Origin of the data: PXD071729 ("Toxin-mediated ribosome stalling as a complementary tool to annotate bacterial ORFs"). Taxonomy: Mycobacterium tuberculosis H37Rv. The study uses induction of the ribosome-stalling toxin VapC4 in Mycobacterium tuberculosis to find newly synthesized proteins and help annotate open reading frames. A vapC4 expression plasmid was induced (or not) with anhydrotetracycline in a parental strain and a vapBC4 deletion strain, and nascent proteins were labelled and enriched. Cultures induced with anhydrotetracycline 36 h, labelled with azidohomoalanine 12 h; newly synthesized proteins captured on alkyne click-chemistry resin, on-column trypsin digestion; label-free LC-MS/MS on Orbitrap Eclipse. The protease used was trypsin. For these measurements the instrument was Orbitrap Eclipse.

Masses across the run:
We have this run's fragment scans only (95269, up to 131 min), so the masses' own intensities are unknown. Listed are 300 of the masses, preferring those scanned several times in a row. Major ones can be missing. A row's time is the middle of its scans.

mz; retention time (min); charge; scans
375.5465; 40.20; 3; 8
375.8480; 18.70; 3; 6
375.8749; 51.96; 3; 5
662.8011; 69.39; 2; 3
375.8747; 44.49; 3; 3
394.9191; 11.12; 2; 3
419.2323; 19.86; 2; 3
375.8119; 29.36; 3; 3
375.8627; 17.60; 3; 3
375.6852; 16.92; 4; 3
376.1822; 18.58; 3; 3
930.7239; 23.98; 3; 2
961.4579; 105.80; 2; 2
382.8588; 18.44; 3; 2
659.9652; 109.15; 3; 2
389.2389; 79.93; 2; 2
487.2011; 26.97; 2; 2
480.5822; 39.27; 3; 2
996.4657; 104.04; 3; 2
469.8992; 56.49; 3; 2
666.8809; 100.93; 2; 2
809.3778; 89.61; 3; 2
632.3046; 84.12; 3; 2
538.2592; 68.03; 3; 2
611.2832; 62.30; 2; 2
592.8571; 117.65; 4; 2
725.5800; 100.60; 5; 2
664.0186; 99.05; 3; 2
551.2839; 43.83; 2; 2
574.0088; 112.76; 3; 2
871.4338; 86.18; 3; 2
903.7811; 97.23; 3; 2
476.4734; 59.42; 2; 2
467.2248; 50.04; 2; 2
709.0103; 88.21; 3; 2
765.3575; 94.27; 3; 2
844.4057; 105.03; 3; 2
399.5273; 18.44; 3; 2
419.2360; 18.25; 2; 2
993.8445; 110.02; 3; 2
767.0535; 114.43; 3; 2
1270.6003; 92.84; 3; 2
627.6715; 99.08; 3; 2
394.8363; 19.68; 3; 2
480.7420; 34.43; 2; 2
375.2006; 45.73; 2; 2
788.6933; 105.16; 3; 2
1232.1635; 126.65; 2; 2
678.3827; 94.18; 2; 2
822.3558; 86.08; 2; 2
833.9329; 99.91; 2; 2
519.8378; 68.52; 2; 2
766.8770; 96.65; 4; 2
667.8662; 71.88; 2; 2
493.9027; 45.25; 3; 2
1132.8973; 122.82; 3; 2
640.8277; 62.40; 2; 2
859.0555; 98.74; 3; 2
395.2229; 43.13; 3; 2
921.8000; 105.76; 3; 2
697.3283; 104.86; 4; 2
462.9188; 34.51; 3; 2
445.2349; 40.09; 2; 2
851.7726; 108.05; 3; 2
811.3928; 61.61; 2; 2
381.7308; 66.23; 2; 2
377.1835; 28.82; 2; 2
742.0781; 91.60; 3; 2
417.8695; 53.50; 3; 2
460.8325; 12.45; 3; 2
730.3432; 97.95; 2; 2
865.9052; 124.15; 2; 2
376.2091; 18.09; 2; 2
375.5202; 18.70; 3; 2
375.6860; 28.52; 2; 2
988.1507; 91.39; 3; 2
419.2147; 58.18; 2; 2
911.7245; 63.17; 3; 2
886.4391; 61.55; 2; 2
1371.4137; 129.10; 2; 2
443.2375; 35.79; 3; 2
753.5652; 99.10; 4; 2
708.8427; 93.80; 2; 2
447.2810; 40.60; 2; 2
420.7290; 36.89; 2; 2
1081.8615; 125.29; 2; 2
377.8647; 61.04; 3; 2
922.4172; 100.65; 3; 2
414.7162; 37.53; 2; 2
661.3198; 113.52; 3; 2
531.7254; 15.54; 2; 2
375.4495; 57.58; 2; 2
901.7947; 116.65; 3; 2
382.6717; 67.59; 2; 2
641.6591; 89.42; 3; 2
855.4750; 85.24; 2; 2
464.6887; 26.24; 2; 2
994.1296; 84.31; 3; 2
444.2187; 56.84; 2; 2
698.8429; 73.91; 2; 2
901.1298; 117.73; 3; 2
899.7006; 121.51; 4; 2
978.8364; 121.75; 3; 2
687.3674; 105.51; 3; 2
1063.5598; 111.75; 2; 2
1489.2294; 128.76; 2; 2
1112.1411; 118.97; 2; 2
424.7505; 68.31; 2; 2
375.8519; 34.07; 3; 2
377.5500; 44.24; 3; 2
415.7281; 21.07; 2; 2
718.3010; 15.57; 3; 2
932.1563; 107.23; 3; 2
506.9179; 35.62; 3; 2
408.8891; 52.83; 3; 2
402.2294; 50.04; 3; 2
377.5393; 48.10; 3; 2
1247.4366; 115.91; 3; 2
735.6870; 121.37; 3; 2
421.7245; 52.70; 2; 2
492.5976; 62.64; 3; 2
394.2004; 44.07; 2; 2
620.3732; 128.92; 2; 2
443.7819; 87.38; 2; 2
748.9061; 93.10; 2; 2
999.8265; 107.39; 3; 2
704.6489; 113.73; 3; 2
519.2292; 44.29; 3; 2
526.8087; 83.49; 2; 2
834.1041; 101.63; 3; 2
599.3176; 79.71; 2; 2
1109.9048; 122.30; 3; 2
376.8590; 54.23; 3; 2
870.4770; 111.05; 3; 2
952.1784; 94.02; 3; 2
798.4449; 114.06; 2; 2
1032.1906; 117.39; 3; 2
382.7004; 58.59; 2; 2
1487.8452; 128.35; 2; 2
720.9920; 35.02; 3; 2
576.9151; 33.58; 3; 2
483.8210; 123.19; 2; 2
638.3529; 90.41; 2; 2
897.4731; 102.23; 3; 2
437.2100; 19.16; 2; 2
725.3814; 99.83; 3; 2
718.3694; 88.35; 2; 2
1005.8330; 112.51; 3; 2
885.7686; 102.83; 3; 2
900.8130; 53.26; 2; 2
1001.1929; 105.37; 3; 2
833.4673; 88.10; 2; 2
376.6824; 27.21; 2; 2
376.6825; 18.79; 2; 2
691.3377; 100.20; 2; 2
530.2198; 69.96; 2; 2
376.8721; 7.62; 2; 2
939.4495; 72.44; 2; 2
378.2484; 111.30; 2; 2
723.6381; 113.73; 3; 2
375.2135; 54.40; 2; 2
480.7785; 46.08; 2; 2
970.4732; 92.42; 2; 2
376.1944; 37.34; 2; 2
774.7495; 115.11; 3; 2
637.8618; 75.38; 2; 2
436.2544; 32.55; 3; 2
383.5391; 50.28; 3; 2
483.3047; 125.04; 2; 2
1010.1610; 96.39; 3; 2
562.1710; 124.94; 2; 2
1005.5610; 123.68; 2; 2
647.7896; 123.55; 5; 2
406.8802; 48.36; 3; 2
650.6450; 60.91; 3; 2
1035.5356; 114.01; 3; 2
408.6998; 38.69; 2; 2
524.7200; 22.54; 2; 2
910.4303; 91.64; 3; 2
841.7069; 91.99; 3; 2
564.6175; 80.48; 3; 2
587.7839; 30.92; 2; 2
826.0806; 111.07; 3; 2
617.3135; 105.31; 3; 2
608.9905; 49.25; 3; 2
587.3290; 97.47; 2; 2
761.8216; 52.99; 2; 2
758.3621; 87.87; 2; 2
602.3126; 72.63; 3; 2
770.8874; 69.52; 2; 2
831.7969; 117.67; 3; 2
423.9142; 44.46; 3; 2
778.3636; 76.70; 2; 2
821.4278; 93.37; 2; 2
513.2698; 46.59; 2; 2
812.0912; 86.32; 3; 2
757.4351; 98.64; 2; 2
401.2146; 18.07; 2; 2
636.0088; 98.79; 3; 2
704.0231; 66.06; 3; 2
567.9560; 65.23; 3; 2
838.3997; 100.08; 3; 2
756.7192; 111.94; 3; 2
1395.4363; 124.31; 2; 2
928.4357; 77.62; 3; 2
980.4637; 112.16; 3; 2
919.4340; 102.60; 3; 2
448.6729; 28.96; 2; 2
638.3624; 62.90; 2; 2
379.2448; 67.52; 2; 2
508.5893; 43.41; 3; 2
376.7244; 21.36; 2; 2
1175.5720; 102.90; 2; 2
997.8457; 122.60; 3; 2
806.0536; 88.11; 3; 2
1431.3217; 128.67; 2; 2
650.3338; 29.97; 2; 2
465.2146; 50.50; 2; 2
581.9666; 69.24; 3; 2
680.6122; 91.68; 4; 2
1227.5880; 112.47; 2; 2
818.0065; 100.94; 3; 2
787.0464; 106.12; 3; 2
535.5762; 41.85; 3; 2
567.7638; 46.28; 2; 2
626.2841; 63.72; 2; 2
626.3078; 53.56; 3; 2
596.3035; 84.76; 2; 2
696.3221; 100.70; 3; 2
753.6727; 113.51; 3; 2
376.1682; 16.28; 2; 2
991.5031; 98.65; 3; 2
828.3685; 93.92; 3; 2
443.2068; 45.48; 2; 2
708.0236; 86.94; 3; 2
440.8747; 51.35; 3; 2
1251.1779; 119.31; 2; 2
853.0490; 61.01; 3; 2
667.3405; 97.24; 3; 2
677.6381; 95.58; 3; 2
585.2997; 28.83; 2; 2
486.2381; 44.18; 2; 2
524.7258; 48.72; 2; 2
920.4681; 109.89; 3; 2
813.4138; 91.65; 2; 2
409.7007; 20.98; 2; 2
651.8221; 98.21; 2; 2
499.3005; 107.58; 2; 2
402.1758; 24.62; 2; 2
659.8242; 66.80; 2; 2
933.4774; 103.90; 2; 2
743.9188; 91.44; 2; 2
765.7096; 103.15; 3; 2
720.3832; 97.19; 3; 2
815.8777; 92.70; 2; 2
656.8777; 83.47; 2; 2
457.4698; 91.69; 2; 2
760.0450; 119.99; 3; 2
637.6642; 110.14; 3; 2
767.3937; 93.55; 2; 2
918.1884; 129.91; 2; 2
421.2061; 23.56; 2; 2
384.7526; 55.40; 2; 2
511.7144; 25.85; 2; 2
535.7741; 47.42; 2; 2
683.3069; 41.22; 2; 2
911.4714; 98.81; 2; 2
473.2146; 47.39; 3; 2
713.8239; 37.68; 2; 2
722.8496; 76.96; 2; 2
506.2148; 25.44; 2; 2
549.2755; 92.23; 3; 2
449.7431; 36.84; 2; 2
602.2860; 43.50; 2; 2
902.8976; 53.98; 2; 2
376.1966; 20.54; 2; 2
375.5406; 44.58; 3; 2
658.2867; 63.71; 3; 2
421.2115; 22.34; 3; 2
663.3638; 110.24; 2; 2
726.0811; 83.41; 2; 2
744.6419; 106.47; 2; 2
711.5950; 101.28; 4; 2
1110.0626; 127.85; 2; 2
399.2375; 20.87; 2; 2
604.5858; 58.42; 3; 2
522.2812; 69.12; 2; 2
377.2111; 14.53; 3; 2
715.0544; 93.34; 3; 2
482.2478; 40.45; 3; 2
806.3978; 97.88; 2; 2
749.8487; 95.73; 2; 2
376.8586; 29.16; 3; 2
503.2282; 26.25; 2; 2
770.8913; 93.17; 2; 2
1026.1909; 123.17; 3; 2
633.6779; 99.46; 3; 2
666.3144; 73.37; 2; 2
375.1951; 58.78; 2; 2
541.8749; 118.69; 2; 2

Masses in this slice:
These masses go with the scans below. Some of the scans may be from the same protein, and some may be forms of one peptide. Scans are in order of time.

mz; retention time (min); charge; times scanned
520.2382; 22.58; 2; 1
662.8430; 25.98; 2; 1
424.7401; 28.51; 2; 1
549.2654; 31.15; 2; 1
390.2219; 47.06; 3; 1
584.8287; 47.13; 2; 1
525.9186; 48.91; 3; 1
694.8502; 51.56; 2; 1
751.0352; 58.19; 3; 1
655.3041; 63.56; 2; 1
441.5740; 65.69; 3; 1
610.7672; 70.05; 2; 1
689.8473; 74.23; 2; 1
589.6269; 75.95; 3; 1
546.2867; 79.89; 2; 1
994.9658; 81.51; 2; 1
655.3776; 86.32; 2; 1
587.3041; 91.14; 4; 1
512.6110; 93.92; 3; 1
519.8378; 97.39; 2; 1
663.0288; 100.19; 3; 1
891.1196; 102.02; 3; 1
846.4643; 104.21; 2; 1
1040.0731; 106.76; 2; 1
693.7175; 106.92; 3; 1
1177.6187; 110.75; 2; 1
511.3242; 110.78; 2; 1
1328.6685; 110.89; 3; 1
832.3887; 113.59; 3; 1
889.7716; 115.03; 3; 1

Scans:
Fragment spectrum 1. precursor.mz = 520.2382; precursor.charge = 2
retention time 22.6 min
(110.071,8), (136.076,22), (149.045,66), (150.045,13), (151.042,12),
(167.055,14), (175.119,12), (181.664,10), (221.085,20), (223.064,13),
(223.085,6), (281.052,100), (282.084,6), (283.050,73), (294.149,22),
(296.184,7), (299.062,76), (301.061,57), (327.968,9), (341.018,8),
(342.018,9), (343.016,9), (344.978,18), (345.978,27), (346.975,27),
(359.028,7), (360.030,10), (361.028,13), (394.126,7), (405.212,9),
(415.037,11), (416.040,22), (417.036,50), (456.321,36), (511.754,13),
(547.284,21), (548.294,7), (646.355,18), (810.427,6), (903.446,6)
Assigned peaks: -
ID: no peptide assigned

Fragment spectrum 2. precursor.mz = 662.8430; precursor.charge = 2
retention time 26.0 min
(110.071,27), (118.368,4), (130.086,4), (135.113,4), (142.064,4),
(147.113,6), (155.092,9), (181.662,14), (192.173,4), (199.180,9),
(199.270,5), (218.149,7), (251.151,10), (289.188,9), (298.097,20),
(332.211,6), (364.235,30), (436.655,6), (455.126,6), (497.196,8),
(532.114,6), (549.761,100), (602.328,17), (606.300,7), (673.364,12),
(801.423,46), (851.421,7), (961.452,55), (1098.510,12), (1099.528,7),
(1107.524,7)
Assigned peaks:
| m/z | ion |
|---|---|
| 147.113 | y1+ |
| 218.149 | y2+ |
| 289.188 | y3+ |
| 602.328 | y7+ |
| 673.364 | y8+ |
| 801.423 | y10+ |
| 961.452 | y11+ |
| 1098.510 | y12+ |
| 549.761 | y12++ |
| 606.300 | y13++ |
| 364.235 | b3+ |
| 851.421 | b9+ |
| 130.086 | y1-NH3+ |
| 199.180 | a2+ |
| 251.151 | internal IH |
| 298.097 | internal HC[Carbamidomethyl] |
| 110.071 | H immonium |
ID: IIHC[Carbamidomethyl]GAAGAGQAAK
Certainty: 99%

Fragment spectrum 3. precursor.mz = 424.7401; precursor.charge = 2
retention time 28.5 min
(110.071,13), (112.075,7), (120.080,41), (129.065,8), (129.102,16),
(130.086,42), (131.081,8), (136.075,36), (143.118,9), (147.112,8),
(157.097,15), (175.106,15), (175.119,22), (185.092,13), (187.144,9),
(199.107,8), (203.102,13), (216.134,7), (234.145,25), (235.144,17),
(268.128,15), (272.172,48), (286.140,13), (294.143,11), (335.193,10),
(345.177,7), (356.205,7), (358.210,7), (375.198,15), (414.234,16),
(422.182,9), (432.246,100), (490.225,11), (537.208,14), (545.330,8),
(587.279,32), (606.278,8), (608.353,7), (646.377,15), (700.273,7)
Assigned peaks:
| m/z | ion |
|---|---|
| 147.112 | y1+ |
| 234.145 | y2+ |
| 335.193 | y3+ |
| 432.246 | y4+ |
| 545.330 | y5+ |
| 646.377 | y6+ |
| 203.102 | b2+ |
| 129.102 | y1-H2O+ |
| 130.086 | y1-NH3+ |
| 216.134 | y2-H2O+ |
| 414.234 | y4-H2O+ |
| 185.092 | b2-H2O+ |
| 286.140 | b3-H2O+ |
| 175.106 | a2+ |
| 199.107 | internal PT |
ID: TTTIPTSK
Certainty: 99%

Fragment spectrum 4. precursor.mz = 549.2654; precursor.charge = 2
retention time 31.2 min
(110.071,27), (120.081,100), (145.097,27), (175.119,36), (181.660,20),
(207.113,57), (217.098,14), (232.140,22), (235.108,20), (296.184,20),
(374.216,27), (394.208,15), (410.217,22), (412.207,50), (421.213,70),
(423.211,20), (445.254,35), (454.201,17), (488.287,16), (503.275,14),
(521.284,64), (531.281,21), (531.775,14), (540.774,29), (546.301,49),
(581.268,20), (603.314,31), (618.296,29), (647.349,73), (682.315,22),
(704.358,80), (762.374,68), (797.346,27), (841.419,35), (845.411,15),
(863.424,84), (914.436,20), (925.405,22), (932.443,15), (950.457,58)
Assigned peaks:
| m/z | ion |
|---|---|
| 175.119 | y1+ |
| 374.216 | y3+ |
| 445.254 | y4+ |
| 546.301 | y5+ |
| 647.349 | y6+ |
| 762.374 | y7+ |
| 863.424 | y8+ |
| 950.457 | y9+ |
| 235.108 | b2+ |
| 845.411 | y8-H2O+ |
| 423.211 | y8-H2O++ |
| 932.443 | y9-H2O+ |
| 217.098 | b2-H2O+ |
| 207.113 | a2+ |
| 120.081 | F immonium |
ID: FSTDTTAAQR
Certainty: 99%

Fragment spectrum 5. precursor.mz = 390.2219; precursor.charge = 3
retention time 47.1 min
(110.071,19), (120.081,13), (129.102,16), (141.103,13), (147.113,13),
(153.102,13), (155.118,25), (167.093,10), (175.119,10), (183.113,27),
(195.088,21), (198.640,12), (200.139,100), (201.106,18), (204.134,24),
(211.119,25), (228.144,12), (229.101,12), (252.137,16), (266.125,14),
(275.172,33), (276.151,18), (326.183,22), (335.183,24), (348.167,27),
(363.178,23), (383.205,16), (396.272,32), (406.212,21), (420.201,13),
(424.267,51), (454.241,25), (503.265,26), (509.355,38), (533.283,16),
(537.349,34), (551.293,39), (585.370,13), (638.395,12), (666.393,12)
Assigned peaks:
| m/z | ion |
|---|---|
| 147.113 | y1+ |
| 204.134 | y2+ |
| 275.172 | y3+ |
| 406.212 | y4+ |
| 503.265 | y5+ |
| 252.137 | y5++ |
| 228.144 | b2+ |
| 424.267 | b4+ |
| 537.349 | b5+ |
| 666.393 | b6+ |
| 129.102 | y1-H2O+ |
| 211.119 | b2-NH3+ |
| 396.272 | a4+ |
| 509.355 | a5+ |
| 638.395 | a6+ |
ID: ARPVLEPMAGK
Certainty: 99%

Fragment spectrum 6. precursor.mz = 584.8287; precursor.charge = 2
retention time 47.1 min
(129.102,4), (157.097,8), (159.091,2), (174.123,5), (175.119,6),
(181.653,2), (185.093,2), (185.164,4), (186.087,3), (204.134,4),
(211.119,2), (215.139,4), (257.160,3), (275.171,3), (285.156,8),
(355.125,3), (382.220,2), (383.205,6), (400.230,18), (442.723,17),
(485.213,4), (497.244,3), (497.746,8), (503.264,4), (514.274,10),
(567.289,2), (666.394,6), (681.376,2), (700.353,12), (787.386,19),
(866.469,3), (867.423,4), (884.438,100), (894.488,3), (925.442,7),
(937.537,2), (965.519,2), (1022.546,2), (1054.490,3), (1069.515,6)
Same neutral mass as scan 5, at another charge and at about the same time. Recurring here: scan 5's b6+, y2+, y3+ and y5+.
Assigned peaks:
| m/z | ion |
|---|---|
| 204.134 | y2+ |
| 275.171 | y3+ |
| 503.264 | y5+ |
| 666.394 | b6+ |
| 894.488 | b8+ |
| 965.519 | b9+ |
| 1022.546 | b10+ |
| 129.102 | y1-H2O+ |
| 257.160 | y3-H2O+ |
| 211.119 | b2-NH3+ |
ID: ARPVLEPMAGK
Certainty: 90%
Probable co-eluting peptide: VGQPSWNPQR/2 at m/z 584.80, with b2+ 157.097, y1+ 175.119, b3+ 285.156, y3+ 400.230, y4+ 514.274, y5+ 700.353, y6+ 787.386, y7+ 884.438, y9+ 1069.515

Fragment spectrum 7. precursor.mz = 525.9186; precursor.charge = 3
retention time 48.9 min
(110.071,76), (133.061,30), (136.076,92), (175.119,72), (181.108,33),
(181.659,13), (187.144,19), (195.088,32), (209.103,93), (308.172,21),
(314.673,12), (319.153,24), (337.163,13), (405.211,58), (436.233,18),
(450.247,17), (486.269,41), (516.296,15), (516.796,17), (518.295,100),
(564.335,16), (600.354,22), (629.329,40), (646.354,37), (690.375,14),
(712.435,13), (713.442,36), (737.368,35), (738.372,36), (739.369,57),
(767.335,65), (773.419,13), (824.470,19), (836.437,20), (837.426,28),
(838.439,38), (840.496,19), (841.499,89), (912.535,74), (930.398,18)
Assigned peaks:
| m/z | ion |
|---|---|
| 175.119 | y1+ |
| 405.211 | y3+ |
| 518.295 | y4+ |
| 646.354 | y5+ |
| 195.088 | b2+ |
| 308.172 | b3+ |
| 436.233 | b4+ |
| 767.335 | b7+ |
| 930.398 | b8+ |
| 629.329 | y5-NH3+ |
| 314.673 | y5-H2O++ |
| 110.071 | H immonium |
| 136.076 | Y immonium |
ID: GHLQTDDYQLTER
Certainty: 99%
Probable co-eluting peptide: HAQLIPVDR/2 at m/z 524.80, with b2+ 209.103, b3+ 337.163, b4+ 450.247, y4+ 486.269, y6+ 712.435, y7+ 840.496

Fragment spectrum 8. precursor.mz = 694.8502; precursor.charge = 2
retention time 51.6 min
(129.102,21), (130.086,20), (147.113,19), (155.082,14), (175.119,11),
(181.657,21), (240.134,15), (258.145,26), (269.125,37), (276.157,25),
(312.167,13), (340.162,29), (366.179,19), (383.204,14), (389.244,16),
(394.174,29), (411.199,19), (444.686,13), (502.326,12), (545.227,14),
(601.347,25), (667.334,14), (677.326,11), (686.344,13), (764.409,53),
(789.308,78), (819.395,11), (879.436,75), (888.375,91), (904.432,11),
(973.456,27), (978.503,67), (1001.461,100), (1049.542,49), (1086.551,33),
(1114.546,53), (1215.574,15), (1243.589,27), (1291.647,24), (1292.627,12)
Assigned peaks:
| m/z | ion |
|---|---|
| 175.119 | y1+ |
| 601.347 | y6+ |
| 764.409 | y7+ |
| 879.436 | y8+ |
| 978.503 | y9+ |
| 1049.542 | y10+ |
| 1291.647 | y13+ |
| 155.082 | b2+ |
| 269.125 | b3+ |
| 340.162 | b4+ |
| 411.199 | b5+ |
| 394.174 | b5-NH3+ |
| 312.167 | a4+ |
| 383.204 | a5+ |
| 686.344 | precursor-NH3++ |
ID: PGNAAVDYGGAQIR
Certainty: 99%

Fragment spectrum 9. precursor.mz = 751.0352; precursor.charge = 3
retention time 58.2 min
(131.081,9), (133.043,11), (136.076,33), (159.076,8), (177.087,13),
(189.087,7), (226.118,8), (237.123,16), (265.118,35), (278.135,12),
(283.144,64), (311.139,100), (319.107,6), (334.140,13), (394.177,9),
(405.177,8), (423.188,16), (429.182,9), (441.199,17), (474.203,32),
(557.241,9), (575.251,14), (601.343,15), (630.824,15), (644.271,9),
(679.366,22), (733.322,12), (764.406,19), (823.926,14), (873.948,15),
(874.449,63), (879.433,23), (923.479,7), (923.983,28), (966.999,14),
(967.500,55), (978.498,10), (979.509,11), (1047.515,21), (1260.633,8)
Compared with scan 8, this peptide measures about 862.40 Da heavier. Recurring here: scan 8's y6+, y7+, y8+ and y9+.
Assigned peaks:
| m/z | ion |
|---|---|
| 601.343 | y6+ |
| 764.406 | y7+ |
| 879.433 | y8+ |
| 978.498 | y9+ |
| 873.948 | y17++ |
| 923.479 | y18++ |
| 966.999 | y19++ |
| 159.076 | b2+ |
| 319.107 | b3+ |
| 131.081 | a2+ |
| 133.043 | C(cam) immonium |
| 136.076 | Y immonium |
| 979.509 | y9+ M+1 |
ID: SAC[Carbamidomethyl]SVTTRPGNAAVDYGGAQIR
Certainty: 90%

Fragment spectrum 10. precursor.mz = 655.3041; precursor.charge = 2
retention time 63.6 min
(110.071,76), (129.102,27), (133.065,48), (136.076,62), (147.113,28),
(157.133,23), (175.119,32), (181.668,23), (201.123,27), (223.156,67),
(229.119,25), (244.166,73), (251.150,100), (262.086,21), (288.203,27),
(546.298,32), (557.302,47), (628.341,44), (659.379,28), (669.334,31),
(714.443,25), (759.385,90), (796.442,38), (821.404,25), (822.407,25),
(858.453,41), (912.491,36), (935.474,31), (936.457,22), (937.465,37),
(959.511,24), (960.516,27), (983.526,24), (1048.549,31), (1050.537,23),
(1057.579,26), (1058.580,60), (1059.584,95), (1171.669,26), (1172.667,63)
Assigned peaks:
| m/z | ion |
|---|---|
| 175.119 | y1+ |
| 557.302 | y5+ |
| 628.341 | y6+ |
| 759.385 | y7+ |
| 858.453 | y8+ |
| 136.076 | Y immonium |
ID: GAYC[Carbamidomethyl]VMAPDAVR
Certainty: 90%

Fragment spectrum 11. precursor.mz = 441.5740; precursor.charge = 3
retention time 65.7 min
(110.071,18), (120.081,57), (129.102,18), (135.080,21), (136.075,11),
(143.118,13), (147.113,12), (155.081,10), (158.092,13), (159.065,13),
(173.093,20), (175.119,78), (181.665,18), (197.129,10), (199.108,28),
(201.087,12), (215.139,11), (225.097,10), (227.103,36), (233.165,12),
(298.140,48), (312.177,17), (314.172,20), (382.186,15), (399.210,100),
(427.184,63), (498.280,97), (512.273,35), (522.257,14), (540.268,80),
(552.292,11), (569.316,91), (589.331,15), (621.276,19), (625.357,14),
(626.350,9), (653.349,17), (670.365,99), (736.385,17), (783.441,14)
Assigned peaks:
| m/z | ion |
|---|---|
| 175.119 | y1+ |
| 312.177 | y2+ |
| 399.210 | y3+ |
| 498.280 | y4+ |
| 569.316 | y5+ |
| 670.365 | y6+ |
| 783.441 | y7+ |
| 227.103 | b2+ |
| 298.140 | b3+ |
| 427.184 | b4+ |
| 540.268 | b5+ |
| 653.349 | b6+ |
| 158.092 | y1-NH3+ |
| 382.186 | y3-NH3+ |
| 552.292 | y5-NH3+ |
| 522.257 | b5-H2O+ |
| 736.385 | b7-H2O+ |
| 199.108 | a2+ |
| 512.273 | a5+ |
| 625.357 | a6+ |
| 155.081 | internal TA-H2O |
| 173.093 | internal TA |
| 197.129 | internal LT-H2O |
| 201.087 | internal EA |
| 215.139 | internal LT |
| 225.097 | internal SH |
| 314.172 | internal AEL |
| 110.071 | H immonium |
ID: PEAELLTAVSHR
Certainty: 99%

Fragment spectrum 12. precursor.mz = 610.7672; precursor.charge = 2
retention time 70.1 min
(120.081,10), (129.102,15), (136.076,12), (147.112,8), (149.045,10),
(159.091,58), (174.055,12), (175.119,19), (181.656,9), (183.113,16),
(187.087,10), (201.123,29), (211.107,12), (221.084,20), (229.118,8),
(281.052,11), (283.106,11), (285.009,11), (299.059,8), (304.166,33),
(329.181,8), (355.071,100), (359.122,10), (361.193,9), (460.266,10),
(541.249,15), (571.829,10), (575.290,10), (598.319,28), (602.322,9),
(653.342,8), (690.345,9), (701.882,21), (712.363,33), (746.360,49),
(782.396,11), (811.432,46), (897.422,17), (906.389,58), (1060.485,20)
Assigned peaks:
| m/z | ion |
|---|---|
| 175.119 | y1+ |
| 361.193 | y2+ |
| 460.266 | y3+ |
| 575.290 | y4+ |
| 746.360 | y6+ |
| 906.389 | y7+ |
| 159.091 | W immonium |
ID: GAWC[Carbamidomethyl]GNDVWR
Certainty: 99%

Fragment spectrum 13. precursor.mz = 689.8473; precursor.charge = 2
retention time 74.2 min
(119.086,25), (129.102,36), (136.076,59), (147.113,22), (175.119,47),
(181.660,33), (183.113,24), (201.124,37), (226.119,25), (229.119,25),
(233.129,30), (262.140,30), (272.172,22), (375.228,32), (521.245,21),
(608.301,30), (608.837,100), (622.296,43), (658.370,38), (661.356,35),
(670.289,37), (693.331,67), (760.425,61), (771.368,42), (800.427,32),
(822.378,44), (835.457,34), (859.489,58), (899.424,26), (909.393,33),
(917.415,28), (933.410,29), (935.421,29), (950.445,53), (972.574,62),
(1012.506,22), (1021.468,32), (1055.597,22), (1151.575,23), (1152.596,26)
Assigned peaks:
| m/z | ion |
|---|---|
| 147.113 | y1+ |
| 262.140 | y2+ |
| 375.228 | y3+ |
| 835.457 | y7+ |
| 229.119 | b2+ |
| 129.102 | y1-H2O+ |
| 201.124 | a2+ |
ID: LDNSNAEFILDK
Certainty: 90%
Probable co-eluting peptide: YPM[Oxidation]IVVAQTVDK/2 at m/z 690.37, with b4+ 521.245, y6+ 661.356, y7+ 760.425, y8+ 859.489, y9+ 972.574

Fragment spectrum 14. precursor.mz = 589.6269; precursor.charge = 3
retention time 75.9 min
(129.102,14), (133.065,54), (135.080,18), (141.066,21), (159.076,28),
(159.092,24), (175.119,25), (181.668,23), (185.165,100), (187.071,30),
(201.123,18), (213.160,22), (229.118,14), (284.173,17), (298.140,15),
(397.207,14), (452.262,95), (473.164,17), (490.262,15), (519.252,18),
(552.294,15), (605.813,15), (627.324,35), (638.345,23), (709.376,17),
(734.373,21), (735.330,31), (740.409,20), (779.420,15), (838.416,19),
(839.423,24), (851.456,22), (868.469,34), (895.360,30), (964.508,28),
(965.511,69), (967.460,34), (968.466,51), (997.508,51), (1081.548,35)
Assigned peaks:
| m/z | ion |
|---|---|
| 175.119 | y1+ |
| 627.324 | y5+ |
| 740.409 | y6+ |
| 868.469 | y7+ |
| 997.508 | y8+ |
| 605.813 | y10++ |
| 734.373 | y13++ |
| 187.071 | b2+ |
| 159.076 | a2+ |
ID: GEIDAANVEQISEHVR
Certainty: 99%
Probable co-eluting peptide: VLNDDGAIEEAWPAHK/3 at m/z 588.96, with b2+ 213.160, y2+ 284.173, y4+ 452.262, y5+ 638.345, y6+ 709.376, y8+ 967.460

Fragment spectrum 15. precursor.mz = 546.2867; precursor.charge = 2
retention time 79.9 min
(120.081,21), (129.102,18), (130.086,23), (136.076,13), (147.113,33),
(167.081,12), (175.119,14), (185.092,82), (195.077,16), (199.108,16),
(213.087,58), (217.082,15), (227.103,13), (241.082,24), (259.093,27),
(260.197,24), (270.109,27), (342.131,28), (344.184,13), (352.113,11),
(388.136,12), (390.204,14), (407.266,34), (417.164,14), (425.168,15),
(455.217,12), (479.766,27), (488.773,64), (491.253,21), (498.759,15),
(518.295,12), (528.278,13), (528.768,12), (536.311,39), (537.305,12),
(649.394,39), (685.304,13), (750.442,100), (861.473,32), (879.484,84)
Assigned peaks:
| m/z | ion |
|---|---|
| 147.113 | y1+ |
| 260.197 | y2+ |
| 407.266 | y3+ |
| 536.311 | y4+ |
| 649.394 | y5+ |
| 750.442 | y6+ |
| 879.484 | y7+ |
| 488.773 | y8++ |
| 213.087 | b2+ |
| 342.131 | b3+ |
| 685.304 | b6+ |
| 129.102 | y1-H2O+ |
| 130.086 | y1-NH3+ |
| 518.295 | y4-H2O+ |
| 861.473 | y7-H2O+ |
| 479.766 | y8-H2O++ |
| 195.077 | b2-H2O+ |
| 425.168 | b4-H2O+ |
| 185.092 | a2+ |
| 199.108 | internal PE-CO |
| 227.103 | internal PE |
| 344.184 | internal ETL |
| 390.204 | internal LEF |
| 491.253 | internal TLEF |
| 120.081 | F immonium |
ID: DPETLEFIK
Certainty: 99%

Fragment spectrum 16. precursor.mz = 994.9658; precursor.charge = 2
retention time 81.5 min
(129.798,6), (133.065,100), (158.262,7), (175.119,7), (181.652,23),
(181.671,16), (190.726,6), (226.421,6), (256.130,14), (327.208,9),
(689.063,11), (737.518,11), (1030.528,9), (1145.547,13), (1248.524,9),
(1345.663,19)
Assigned peaks:
| m/z | ion |
|---|---|
| 175.119 | y1+ |
| 1030.528 | y10+ |
| 1145.547 | y11+ |
| 1345.663 | y13+ |
| 256.130 | b3+ |
ID: GPTVC[Carbamidomethyl]ESIDDGEVADVVAR
Certainty: 90%

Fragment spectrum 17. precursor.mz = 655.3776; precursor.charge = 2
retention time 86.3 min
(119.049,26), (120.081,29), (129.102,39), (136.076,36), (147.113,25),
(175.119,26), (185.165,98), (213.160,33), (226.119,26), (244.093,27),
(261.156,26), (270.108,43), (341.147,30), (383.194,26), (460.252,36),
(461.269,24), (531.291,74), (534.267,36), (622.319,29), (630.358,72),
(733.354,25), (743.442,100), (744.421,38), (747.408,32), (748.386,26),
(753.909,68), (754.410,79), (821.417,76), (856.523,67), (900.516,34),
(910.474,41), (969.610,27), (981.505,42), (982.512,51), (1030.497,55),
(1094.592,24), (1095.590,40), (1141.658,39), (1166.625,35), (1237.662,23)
Assigned peaks:
| m/z | ion |
|---|---|
| 175.119 | y1+ |
| 460.252 | y4+ |
| 531.291 | y5+ |
| 630.358 | y6+ |
| 743.442 | y7+ |
| 856.523 | y8+ |
| 969.610 | y9+ |
| 1141.658 | y11+ |
| 226.119 | b3+ |
| 341.147 | b4+ |
| 270.108 | internal PGD |
| 383.194 | internal PGDL |
ID: APGDLLLVAPTSR
Certainty: 99%

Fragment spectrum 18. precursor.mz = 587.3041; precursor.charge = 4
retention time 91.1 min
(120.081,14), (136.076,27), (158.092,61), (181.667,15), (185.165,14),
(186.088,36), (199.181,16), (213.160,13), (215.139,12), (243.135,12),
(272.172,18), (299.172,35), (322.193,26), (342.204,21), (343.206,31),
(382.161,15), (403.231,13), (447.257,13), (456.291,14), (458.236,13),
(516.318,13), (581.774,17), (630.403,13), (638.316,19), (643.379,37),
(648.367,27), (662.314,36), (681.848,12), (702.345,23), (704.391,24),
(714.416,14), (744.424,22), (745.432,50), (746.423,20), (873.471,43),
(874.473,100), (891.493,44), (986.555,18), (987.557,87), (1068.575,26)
Assigned peaks:
| m/z | ion |
|---|---|
| 447.257 | y5+ |
| 643.379 | y7+ |
| 322.193 | y7++ |
| 714.416 | y8+ |
| 581.774 | b11++ |
| 638.316 | b12++ |
| 702.345 | b13++ |
ID: EVHALAESHGMLQLDAPVSGGVK picked at isotope +1
Certainty: 90%

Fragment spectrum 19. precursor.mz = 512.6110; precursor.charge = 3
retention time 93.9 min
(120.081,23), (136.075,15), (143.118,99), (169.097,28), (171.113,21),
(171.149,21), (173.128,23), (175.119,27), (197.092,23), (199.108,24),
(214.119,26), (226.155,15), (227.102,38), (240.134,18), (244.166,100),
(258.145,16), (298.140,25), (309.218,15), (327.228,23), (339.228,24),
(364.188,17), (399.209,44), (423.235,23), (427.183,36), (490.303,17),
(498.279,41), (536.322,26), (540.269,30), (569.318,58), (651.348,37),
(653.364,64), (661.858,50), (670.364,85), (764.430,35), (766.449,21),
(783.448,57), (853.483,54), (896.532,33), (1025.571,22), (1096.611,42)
Relative to scan 11, the neutral mass is about 213.11 Da heavier. Shared peaks include scan 11's y1+, y3+, y4+, y5+, y6+ and y7+.
Assigned peaks:
| m/z | ion |
|---|---|
| 175.119 | y1+ |
| 399.209 | y3+ |
| 498.279 | y4+ |
| 569.318 | y5+ |
| 670.364 | y6+ |
| 783.448 | y7+ |
| 896.532 | y8+ |
| 1025.571 | y9+ |
| 1096.611 | y10+ |
| 661.858 | y12++ |
| 214.119 | b2+ |
| 197.092 | b2-NH3+ |
| 298.140 | internal PEA |
| 427.183 | internal PEAE |
| 540.269 | internal PEAEL |
ID: VNPEAELLTAVSHR
Certainty: 99%
Probable co-eluting peptide: GLSLYFVPK/2 at m/z 512.30, with b2+ 171.113, y2+ 244.166, b3+ 258.145, y4+ 490.303, y5+ 653.364, y6+ 766.449, y7+ 853.483

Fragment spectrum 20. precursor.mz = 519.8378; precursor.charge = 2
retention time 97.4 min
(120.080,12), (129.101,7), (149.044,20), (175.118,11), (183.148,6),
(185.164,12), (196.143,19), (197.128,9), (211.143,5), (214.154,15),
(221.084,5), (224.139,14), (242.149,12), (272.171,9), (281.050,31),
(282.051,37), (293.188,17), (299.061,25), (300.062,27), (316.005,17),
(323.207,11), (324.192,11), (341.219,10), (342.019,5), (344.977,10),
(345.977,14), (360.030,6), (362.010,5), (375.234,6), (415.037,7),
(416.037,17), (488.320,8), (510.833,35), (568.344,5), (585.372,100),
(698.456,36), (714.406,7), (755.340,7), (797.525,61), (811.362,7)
Assigned peaks:
| m/z | ion |
|---|---|
| 175.118 | y1+ |
| 375.234 | y3+ |
| 488.320 | y4+ |
| 585.372 | y5+ |
| 293.188 | y5++ |
| 698.456 | y6+ |
| 797.525 | y7+ |
| 242.149 | b2+ |
| 341.219 | b3+ |
| 568.344 | y5-NH3+ |
| 224.139 | b2-H2O+ |
| 323.207 | b3-H2O+ |
| 324.192 | b3-NH3+ |
| 214.154 | a2+ |
| 510.833 | precursor-H2O++ |
| 183.148 | internal LP-CO |
| 211.143 | internal LP |
ID: QLVLPLISR
Certainty: 99%

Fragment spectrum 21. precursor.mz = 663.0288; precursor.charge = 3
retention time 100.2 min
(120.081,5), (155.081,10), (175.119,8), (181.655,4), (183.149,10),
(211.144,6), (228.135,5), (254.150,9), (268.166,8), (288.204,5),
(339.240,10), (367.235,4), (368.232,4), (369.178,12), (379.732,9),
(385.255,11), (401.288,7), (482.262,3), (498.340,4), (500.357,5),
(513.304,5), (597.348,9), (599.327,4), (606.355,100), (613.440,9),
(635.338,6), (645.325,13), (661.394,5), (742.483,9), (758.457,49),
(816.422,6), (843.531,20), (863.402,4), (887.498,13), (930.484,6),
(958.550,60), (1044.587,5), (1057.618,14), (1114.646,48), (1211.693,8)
Assigned peaks:
| m/z | ion |
|---|---|
| 175.119 | y1+ |
| 288.204 | y2+ |
| 385.255 | y3+ |
| 498.340 | y4+ |
| 758.457 | y6+ |
| 379.732 | y6++ |
| 887.498 | y7+ |
| 228.135 | b2+ |
| 513.304 | b5+ |
| 368.232 | y3-NH3+ |
ID: VQTAITMGQVAEPYLPLR
Certainty: 99%
Probable co-eluting peptide: LPGVDTELVILR/2 at m/z 662.90, with b2+ 211.144, b3+ 268.166, b4+ 367.235, y3+ 401.288, b5+ 482.262, y4+ 500.357, y5+ 613.440, y6+ 742.483, y7+ 843.531, y10+ 1114.646, y11+ 1211.693

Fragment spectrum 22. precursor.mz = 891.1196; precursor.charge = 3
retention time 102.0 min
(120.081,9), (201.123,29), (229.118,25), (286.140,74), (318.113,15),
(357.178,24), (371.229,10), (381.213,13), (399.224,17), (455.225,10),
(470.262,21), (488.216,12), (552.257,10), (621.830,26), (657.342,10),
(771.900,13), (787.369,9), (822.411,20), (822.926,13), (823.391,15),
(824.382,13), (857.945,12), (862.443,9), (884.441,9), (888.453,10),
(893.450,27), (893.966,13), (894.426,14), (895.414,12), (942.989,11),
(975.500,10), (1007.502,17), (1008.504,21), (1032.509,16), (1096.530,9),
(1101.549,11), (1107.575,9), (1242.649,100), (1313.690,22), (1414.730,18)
Assigned peaks:
| m/z | ion |
|---|---|
| 381.213 | y3+ |
| 888.453 | y8+ |
| 975.500 | y9+ |
| 1032.509 | y10+ |
| 1242.649 | y12+ |
| 621.830 | y12++ |
| 1313.690 | y13+ |
| 657.342 | y13++ |
| 1414.730 | y14+ |
| 771.900 | y16++ |
| 822.411 | y17++ |
| 857.945 | y18++ |
| 893.450 | y19++ |
| 942.989 | y20++ |
| 1101.549 | y23++ |
| 229.118 | b2+ |
| 286.140 | b3+ |
| 399.224 | b4+ |
| 470.262 | b5+ |
| 787.369 | b8+ |
| 884.441 | y19-H2O++ |
| 201.123 | a2+ |
| 371.229 | a4+ |
| 318.113 | internal AMD |
| 357.178 | internal DAVA |
ID: DLGLAMDAVAATGATAPLGSHAADIYAK
Certainty: 99%

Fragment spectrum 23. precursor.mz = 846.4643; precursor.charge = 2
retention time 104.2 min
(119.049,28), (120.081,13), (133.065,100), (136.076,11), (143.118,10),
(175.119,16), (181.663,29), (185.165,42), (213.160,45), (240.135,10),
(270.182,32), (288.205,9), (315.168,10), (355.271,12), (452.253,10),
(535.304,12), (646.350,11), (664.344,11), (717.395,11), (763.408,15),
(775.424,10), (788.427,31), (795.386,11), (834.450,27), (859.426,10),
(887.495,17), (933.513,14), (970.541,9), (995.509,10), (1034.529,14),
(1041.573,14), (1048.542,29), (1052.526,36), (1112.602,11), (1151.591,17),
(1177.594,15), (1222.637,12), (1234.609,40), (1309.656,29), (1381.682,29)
Assigned peaks:
| m/z | ion |
|---|---|
| 452.253 | y4+ |
| 795.386 | y7+ |
| 995.509 | y9+ |
| 1052.526 | y10+ |
| 1151.591 | y11+ |
| 1222.637 | y12+ |
| 1309.656 | y13+ |
| 213.160 | b2+ |
| 270.182 | b3+ |
| 1034.529 | y10-H2O+ |
| 185.165 | a2+ |
| 315.168 | internal SAVG |
| 120.081 | F immonium |
ID: IVGISAVGSIDDLSAFK
Certainty: 99%

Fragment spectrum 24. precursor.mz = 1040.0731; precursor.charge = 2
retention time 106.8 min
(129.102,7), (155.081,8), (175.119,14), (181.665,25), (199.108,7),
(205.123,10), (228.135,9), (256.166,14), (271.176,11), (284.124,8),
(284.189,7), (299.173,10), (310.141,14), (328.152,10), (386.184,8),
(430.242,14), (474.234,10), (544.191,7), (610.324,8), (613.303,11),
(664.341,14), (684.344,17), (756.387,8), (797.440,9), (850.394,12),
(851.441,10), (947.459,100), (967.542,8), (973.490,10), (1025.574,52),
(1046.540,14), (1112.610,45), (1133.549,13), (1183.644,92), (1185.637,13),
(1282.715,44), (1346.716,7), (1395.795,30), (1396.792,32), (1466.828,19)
Assigned peaks:
| m/z | ion |
|---|---|
| 175.119 | y1+ |
| 1025.574 | y10+ |
| 1112.610 | y11+ |
| 1183.644 | y12+ |
| 1282.715 | y13+ |
| 1395.795 | y14+ |
| 1466.828 | y15+ |
| 299.173 | b4+ |
| 613.303 | b6+ |
| 684.344 | b7+ |
| 797.440 | b8+ |
| 967.542 | b10+ |
| 271.176 | a4+ |
| 228.135 | internal VQ |
| 386.184 | internal QWA |
| 1396.792 | y14+ M+1 |
ID: AAGVQWALVASPAVVEQLGGR
Certainty: 90%

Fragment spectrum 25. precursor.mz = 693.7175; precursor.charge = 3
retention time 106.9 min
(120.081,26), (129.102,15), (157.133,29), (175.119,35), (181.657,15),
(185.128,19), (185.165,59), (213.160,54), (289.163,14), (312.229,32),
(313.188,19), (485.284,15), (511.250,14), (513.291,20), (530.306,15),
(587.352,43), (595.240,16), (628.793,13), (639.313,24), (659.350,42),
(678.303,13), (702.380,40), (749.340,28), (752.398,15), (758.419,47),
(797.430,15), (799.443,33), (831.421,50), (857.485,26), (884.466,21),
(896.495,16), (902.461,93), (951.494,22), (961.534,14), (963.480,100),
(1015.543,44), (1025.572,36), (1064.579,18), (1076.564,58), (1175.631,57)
The same neutral mass as scan 24, at another charge and at about the same time. Shared peaks include that scan's b8+, y1+ and y10+.
Assigned peaks:
| m/z | ion |
|---|---|
| 175.119 | y1+ |
| 289.163 | y3+ |
| 530.306 | y5+ |
| 659.350 | y6+ |
| 758.419 | y7+ |
| 857.485 | y8+ |
| 1025.572 | y10+ |
| 513.291 | y10++ |
| 797.430 | b8+ |
| 896.495 | b9+ |
ID: AAGVQWALVASPAVVEQLGGR
Certainty: 90%
Probable co-eluting peptide: ALQPGGLADQLLAEDGLIER/3 at m/z 693.71, with b2+ 185.128, b3+ 313.188, y5+ 587.352, y6+ 702.380, y7+ 831.421, y8+ 902.461, b10+ 951.494, y9+ 1015.543, b11+ 1064.579

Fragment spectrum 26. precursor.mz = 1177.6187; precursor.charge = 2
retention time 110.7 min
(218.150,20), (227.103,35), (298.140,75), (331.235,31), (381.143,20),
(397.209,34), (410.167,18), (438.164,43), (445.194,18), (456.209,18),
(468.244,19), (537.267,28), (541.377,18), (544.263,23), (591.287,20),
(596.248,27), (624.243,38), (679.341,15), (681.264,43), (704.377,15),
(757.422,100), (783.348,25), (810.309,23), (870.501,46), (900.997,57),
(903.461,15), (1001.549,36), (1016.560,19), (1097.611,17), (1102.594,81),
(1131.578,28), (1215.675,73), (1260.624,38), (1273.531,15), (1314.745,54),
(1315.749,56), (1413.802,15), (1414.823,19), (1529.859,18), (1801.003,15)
Assigned peaks:
| m/z | ion |
|---|---|
| 757.422 | y7+ |
| 870.501 | y8+ |
| 1001.549 | y9+ |
| 1102.594 | y10+ |
| 1215.675 | y11+ |
| 1314.745 | y12+ |
| 1413.802 | y13+ |
| 456.209 | b5+ |
| 537.267 | b6-H2O+ |
| 298.140 | internal APE |
| 397.209 | internal PEAV |
| 468.244 | internal PEAVA |
| 1315.749 | y12+ M+1 |
ID: SAPEAVAEADVVITMLPTGEVVR
Certainty: 90%

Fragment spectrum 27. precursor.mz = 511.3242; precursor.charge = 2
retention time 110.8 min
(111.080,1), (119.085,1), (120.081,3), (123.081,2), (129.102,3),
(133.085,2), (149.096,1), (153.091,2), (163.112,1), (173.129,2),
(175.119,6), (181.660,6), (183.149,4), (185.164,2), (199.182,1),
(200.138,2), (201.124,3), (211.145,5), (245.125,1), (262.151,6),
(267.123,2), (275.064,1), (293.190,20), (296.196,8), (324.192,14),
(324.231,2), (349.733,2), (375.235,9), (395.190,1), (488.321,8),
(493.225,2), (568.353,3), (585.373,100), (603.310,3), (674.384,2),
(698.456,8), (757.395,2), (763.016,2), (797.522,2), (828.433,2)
Compared with scan 20, this peptide measures about 17.03 Da lighter. The peaks in common include that scan's y1+, y3+, y4+, y5+, y5++, y6+ and y7+. Moved by the same mass: scan 20's b3+ to 324.192.
Assigned peaks:
| m/z | ion |
|---|---|
| 175.119 | y1+ |
| 262.151 | y2+ |
| 375.235 | y3+ |
| 488.321 | y4+ |
| 585.373 | y5+ |
| 293.190 | y5++ |
| 698.456 | y6+ |
| 349.733 | y6++ |
| 797.522 | y7+ |
| 324.192 | b3+ |
| 245.125 | y2-NH3+ |
| 296.196 | a3+ |
| 173.129 | internal IS-CO |
| 183.149 | internal LP-CO |
| 201.124 | internal IS |
| 211.145 | internal LP |
| 324.231 | internal LPL |
ID: [Gln->pyro-Glu]-QLVLPLISR
Certainty: 99%

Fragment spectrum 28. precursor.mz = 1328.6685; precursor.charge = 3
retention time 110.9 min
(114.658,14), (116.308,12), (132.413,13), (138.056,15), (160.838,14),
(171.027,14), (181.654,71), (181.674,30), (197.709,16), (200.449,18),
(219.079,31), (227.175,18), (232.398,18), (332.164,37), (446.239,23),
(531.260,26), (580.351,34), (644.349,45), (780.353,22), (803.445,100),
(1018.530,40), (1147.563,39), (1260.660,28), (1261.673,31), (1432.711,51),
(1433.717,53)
Assigned peaks: -
ID: no reliable match

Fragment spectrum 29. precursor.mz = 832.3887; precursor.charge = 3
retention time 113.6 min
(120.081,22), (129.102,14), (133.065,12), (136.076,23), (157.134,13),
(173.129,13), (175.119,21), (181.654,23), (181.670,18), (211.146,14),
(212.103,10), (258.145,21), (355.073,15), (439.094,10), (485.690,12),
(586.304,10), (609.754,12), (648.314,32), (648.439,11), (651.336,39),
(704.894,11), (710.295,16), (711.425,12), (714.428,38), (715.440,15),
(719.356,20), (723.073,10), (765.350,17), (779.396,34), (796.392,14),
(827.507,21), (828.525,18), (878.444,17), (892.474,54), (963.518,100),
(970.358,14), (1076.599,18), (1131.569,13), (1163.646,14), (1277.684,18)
Assigned peaks:
| m/z | ion |
|---|---|
| 651.336 | y5+ |
| 779.396 | y6+ |
| 892.474 | y7+ |
| 963.518 | y8+ |
| 1076.599 | y9+ |
| 1163.646 | y10+ |
| 1277.684 | y11+ |
| 129.102 | y1-H2O+ |
| 258.145 | y2-H2O+ |
| 796.392 | y14-NH3++ |
| 970.358 | b9-H2O+ |
| 120.081 | F immonium |
| 136.076 | Y immonium |
ID: SDYM[Oxidation]GM[Oxidation]LGTVMNSLALQDFLEK
Certainty: 50%
Alternatives: SDYM[Oxidation]GMLGTVM[Oxidation]NSLALQDFLEK (20%); SDYMGM[Oxidation]LGTVM[Oxidation]NSLALQDFLEK (15%)
These differ only in where the modification sits.

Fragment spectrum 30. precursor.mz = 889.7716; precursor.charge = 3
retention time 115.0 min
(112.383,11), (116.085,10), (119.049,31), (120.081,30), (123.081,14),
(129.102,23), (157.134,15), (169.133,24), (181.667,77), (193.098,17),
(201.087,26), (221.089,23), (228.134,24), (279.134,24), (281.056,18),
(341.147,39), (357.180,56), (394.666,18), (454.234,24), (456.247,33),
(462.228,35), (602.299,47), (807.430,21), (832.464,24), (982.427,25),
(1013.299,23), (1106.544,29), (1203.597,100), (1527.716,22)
Assigned peaks: -
ID: none found

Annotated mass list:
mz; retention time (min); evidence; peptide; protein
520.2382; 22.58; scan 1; unknown; -
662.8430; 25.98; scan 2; IIHC[Carbamidomethyl]GAAGAGQAAK; mmsB
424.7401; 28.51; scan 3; TTTIPTSK; OprA
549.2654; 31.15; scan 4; FSTDTTAAQR; pyrH
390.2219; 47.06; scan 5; ARPVLEPMAGK; mmsB
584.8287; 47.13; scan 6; ARPVLEPMAGK; mmsB
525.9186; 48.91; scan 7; GHLQTDDYQLTER; Possible carboxylase (P71980)
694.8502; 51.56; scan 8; PGNAAVDYGGAQIR; OprA
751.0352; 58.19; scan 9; SAC[Carbamidomethyl]SVTTRPGNAAVDYGGAQIR; OprA
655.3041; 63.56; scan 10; GAYC[Carbamidomethyl]VMAPDAVR; Rv0324
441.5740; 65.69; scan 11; PEAELLTAVSHR; pyrH
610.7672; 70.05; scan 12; GAWC[Carbamidomethyl]GNDVWR; Possible carboxylase (P71980)
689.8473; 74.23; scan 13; LDNSNAEFILDK; Uncharacterized protein (P95232)
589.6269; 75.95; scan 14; GEIDAANVEQISEHVR; OprA
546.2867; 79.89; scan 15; DPETLEFIK; Possible carboxylase (P71980)
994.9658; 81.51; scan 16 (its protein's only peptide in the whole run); GPTVC[Carbamidomethyl]ESIDDGEVADVVAR; nei1 (rests on one peptide)
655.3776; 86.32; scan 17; APGDLLLVAPTSR; Rv3691
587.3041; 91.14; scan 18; EVHALAESHGMLQLDAPVSGGVK picked at isotope +1; mmsB
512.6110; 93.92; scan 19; VNPEAELLTAVSHR; pyrH
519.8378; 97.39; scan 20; QLVLPLISR; OprA
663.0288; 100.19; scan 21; VQTAITMGQVAEPYLPLR; pyrH
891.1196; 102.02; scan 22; DLGLAMDAVAATGATAPLGSHAADIYAK; mmsB
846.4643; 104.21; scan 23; IVGISAVGSIDDLSAFK; Uncharacterized protein (P95232)
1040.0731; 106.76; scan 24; AAGVQWALVASPAVVEQLGGR; OprA
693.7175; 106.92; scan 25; AAGVQWALVASPAVVEQLGGR; OprA
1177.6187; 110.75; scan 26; SAPEAVAEADVVITMLPTGEVVR; mmsB
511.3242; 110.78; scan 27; [Gln->pyro-Glu]-QLVLPLISR; OprA
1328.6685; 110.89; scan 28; unknown; -
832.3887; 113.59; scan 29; SDYM[Oxidation]GM[Oxidation]LGTVMNSLALQDFLEK (site uncertain); pyrH
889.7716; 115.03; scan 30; unknown; -

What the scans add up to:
- Scans 2, 5, 6, 18, 22 and 26: 5 peptides of Probable 3-hydroxyisobutyrate dehydrogenase (mmsB, P9WNY5). These scans cover residues 50-72, 101-123, 144-168 and 244-271 of its 294 residues.
- Scans 3, 8, 9, 14, 20, 24, 25 and 27: 6 peptides of Osmosensory protein A (OprA, O33361). These scans cover residues 2-31, 45-60, 96-116 and 148-156 of its 158 residues.
- Scans 4, 11, 19, 21 and 29: 5 peptides of Uridylate kinase (pyrH, P9WHK5). These scans cover residues 96-117, 124-141, 163-172 and 197-210 of its 261 residues.
- Scans 7, 12 and 15: 3 peptides of Possible carboxylase (Rv1722, P71980). These scans cover residues 93-101, 261-270 and 451-463 of its 494 residues.
- Scans 13 and 23: 2 peptides of Uncharacterized protein (Rv2336, P95232). These scans cover residues 98-109 and 141-157 of its 322 residues.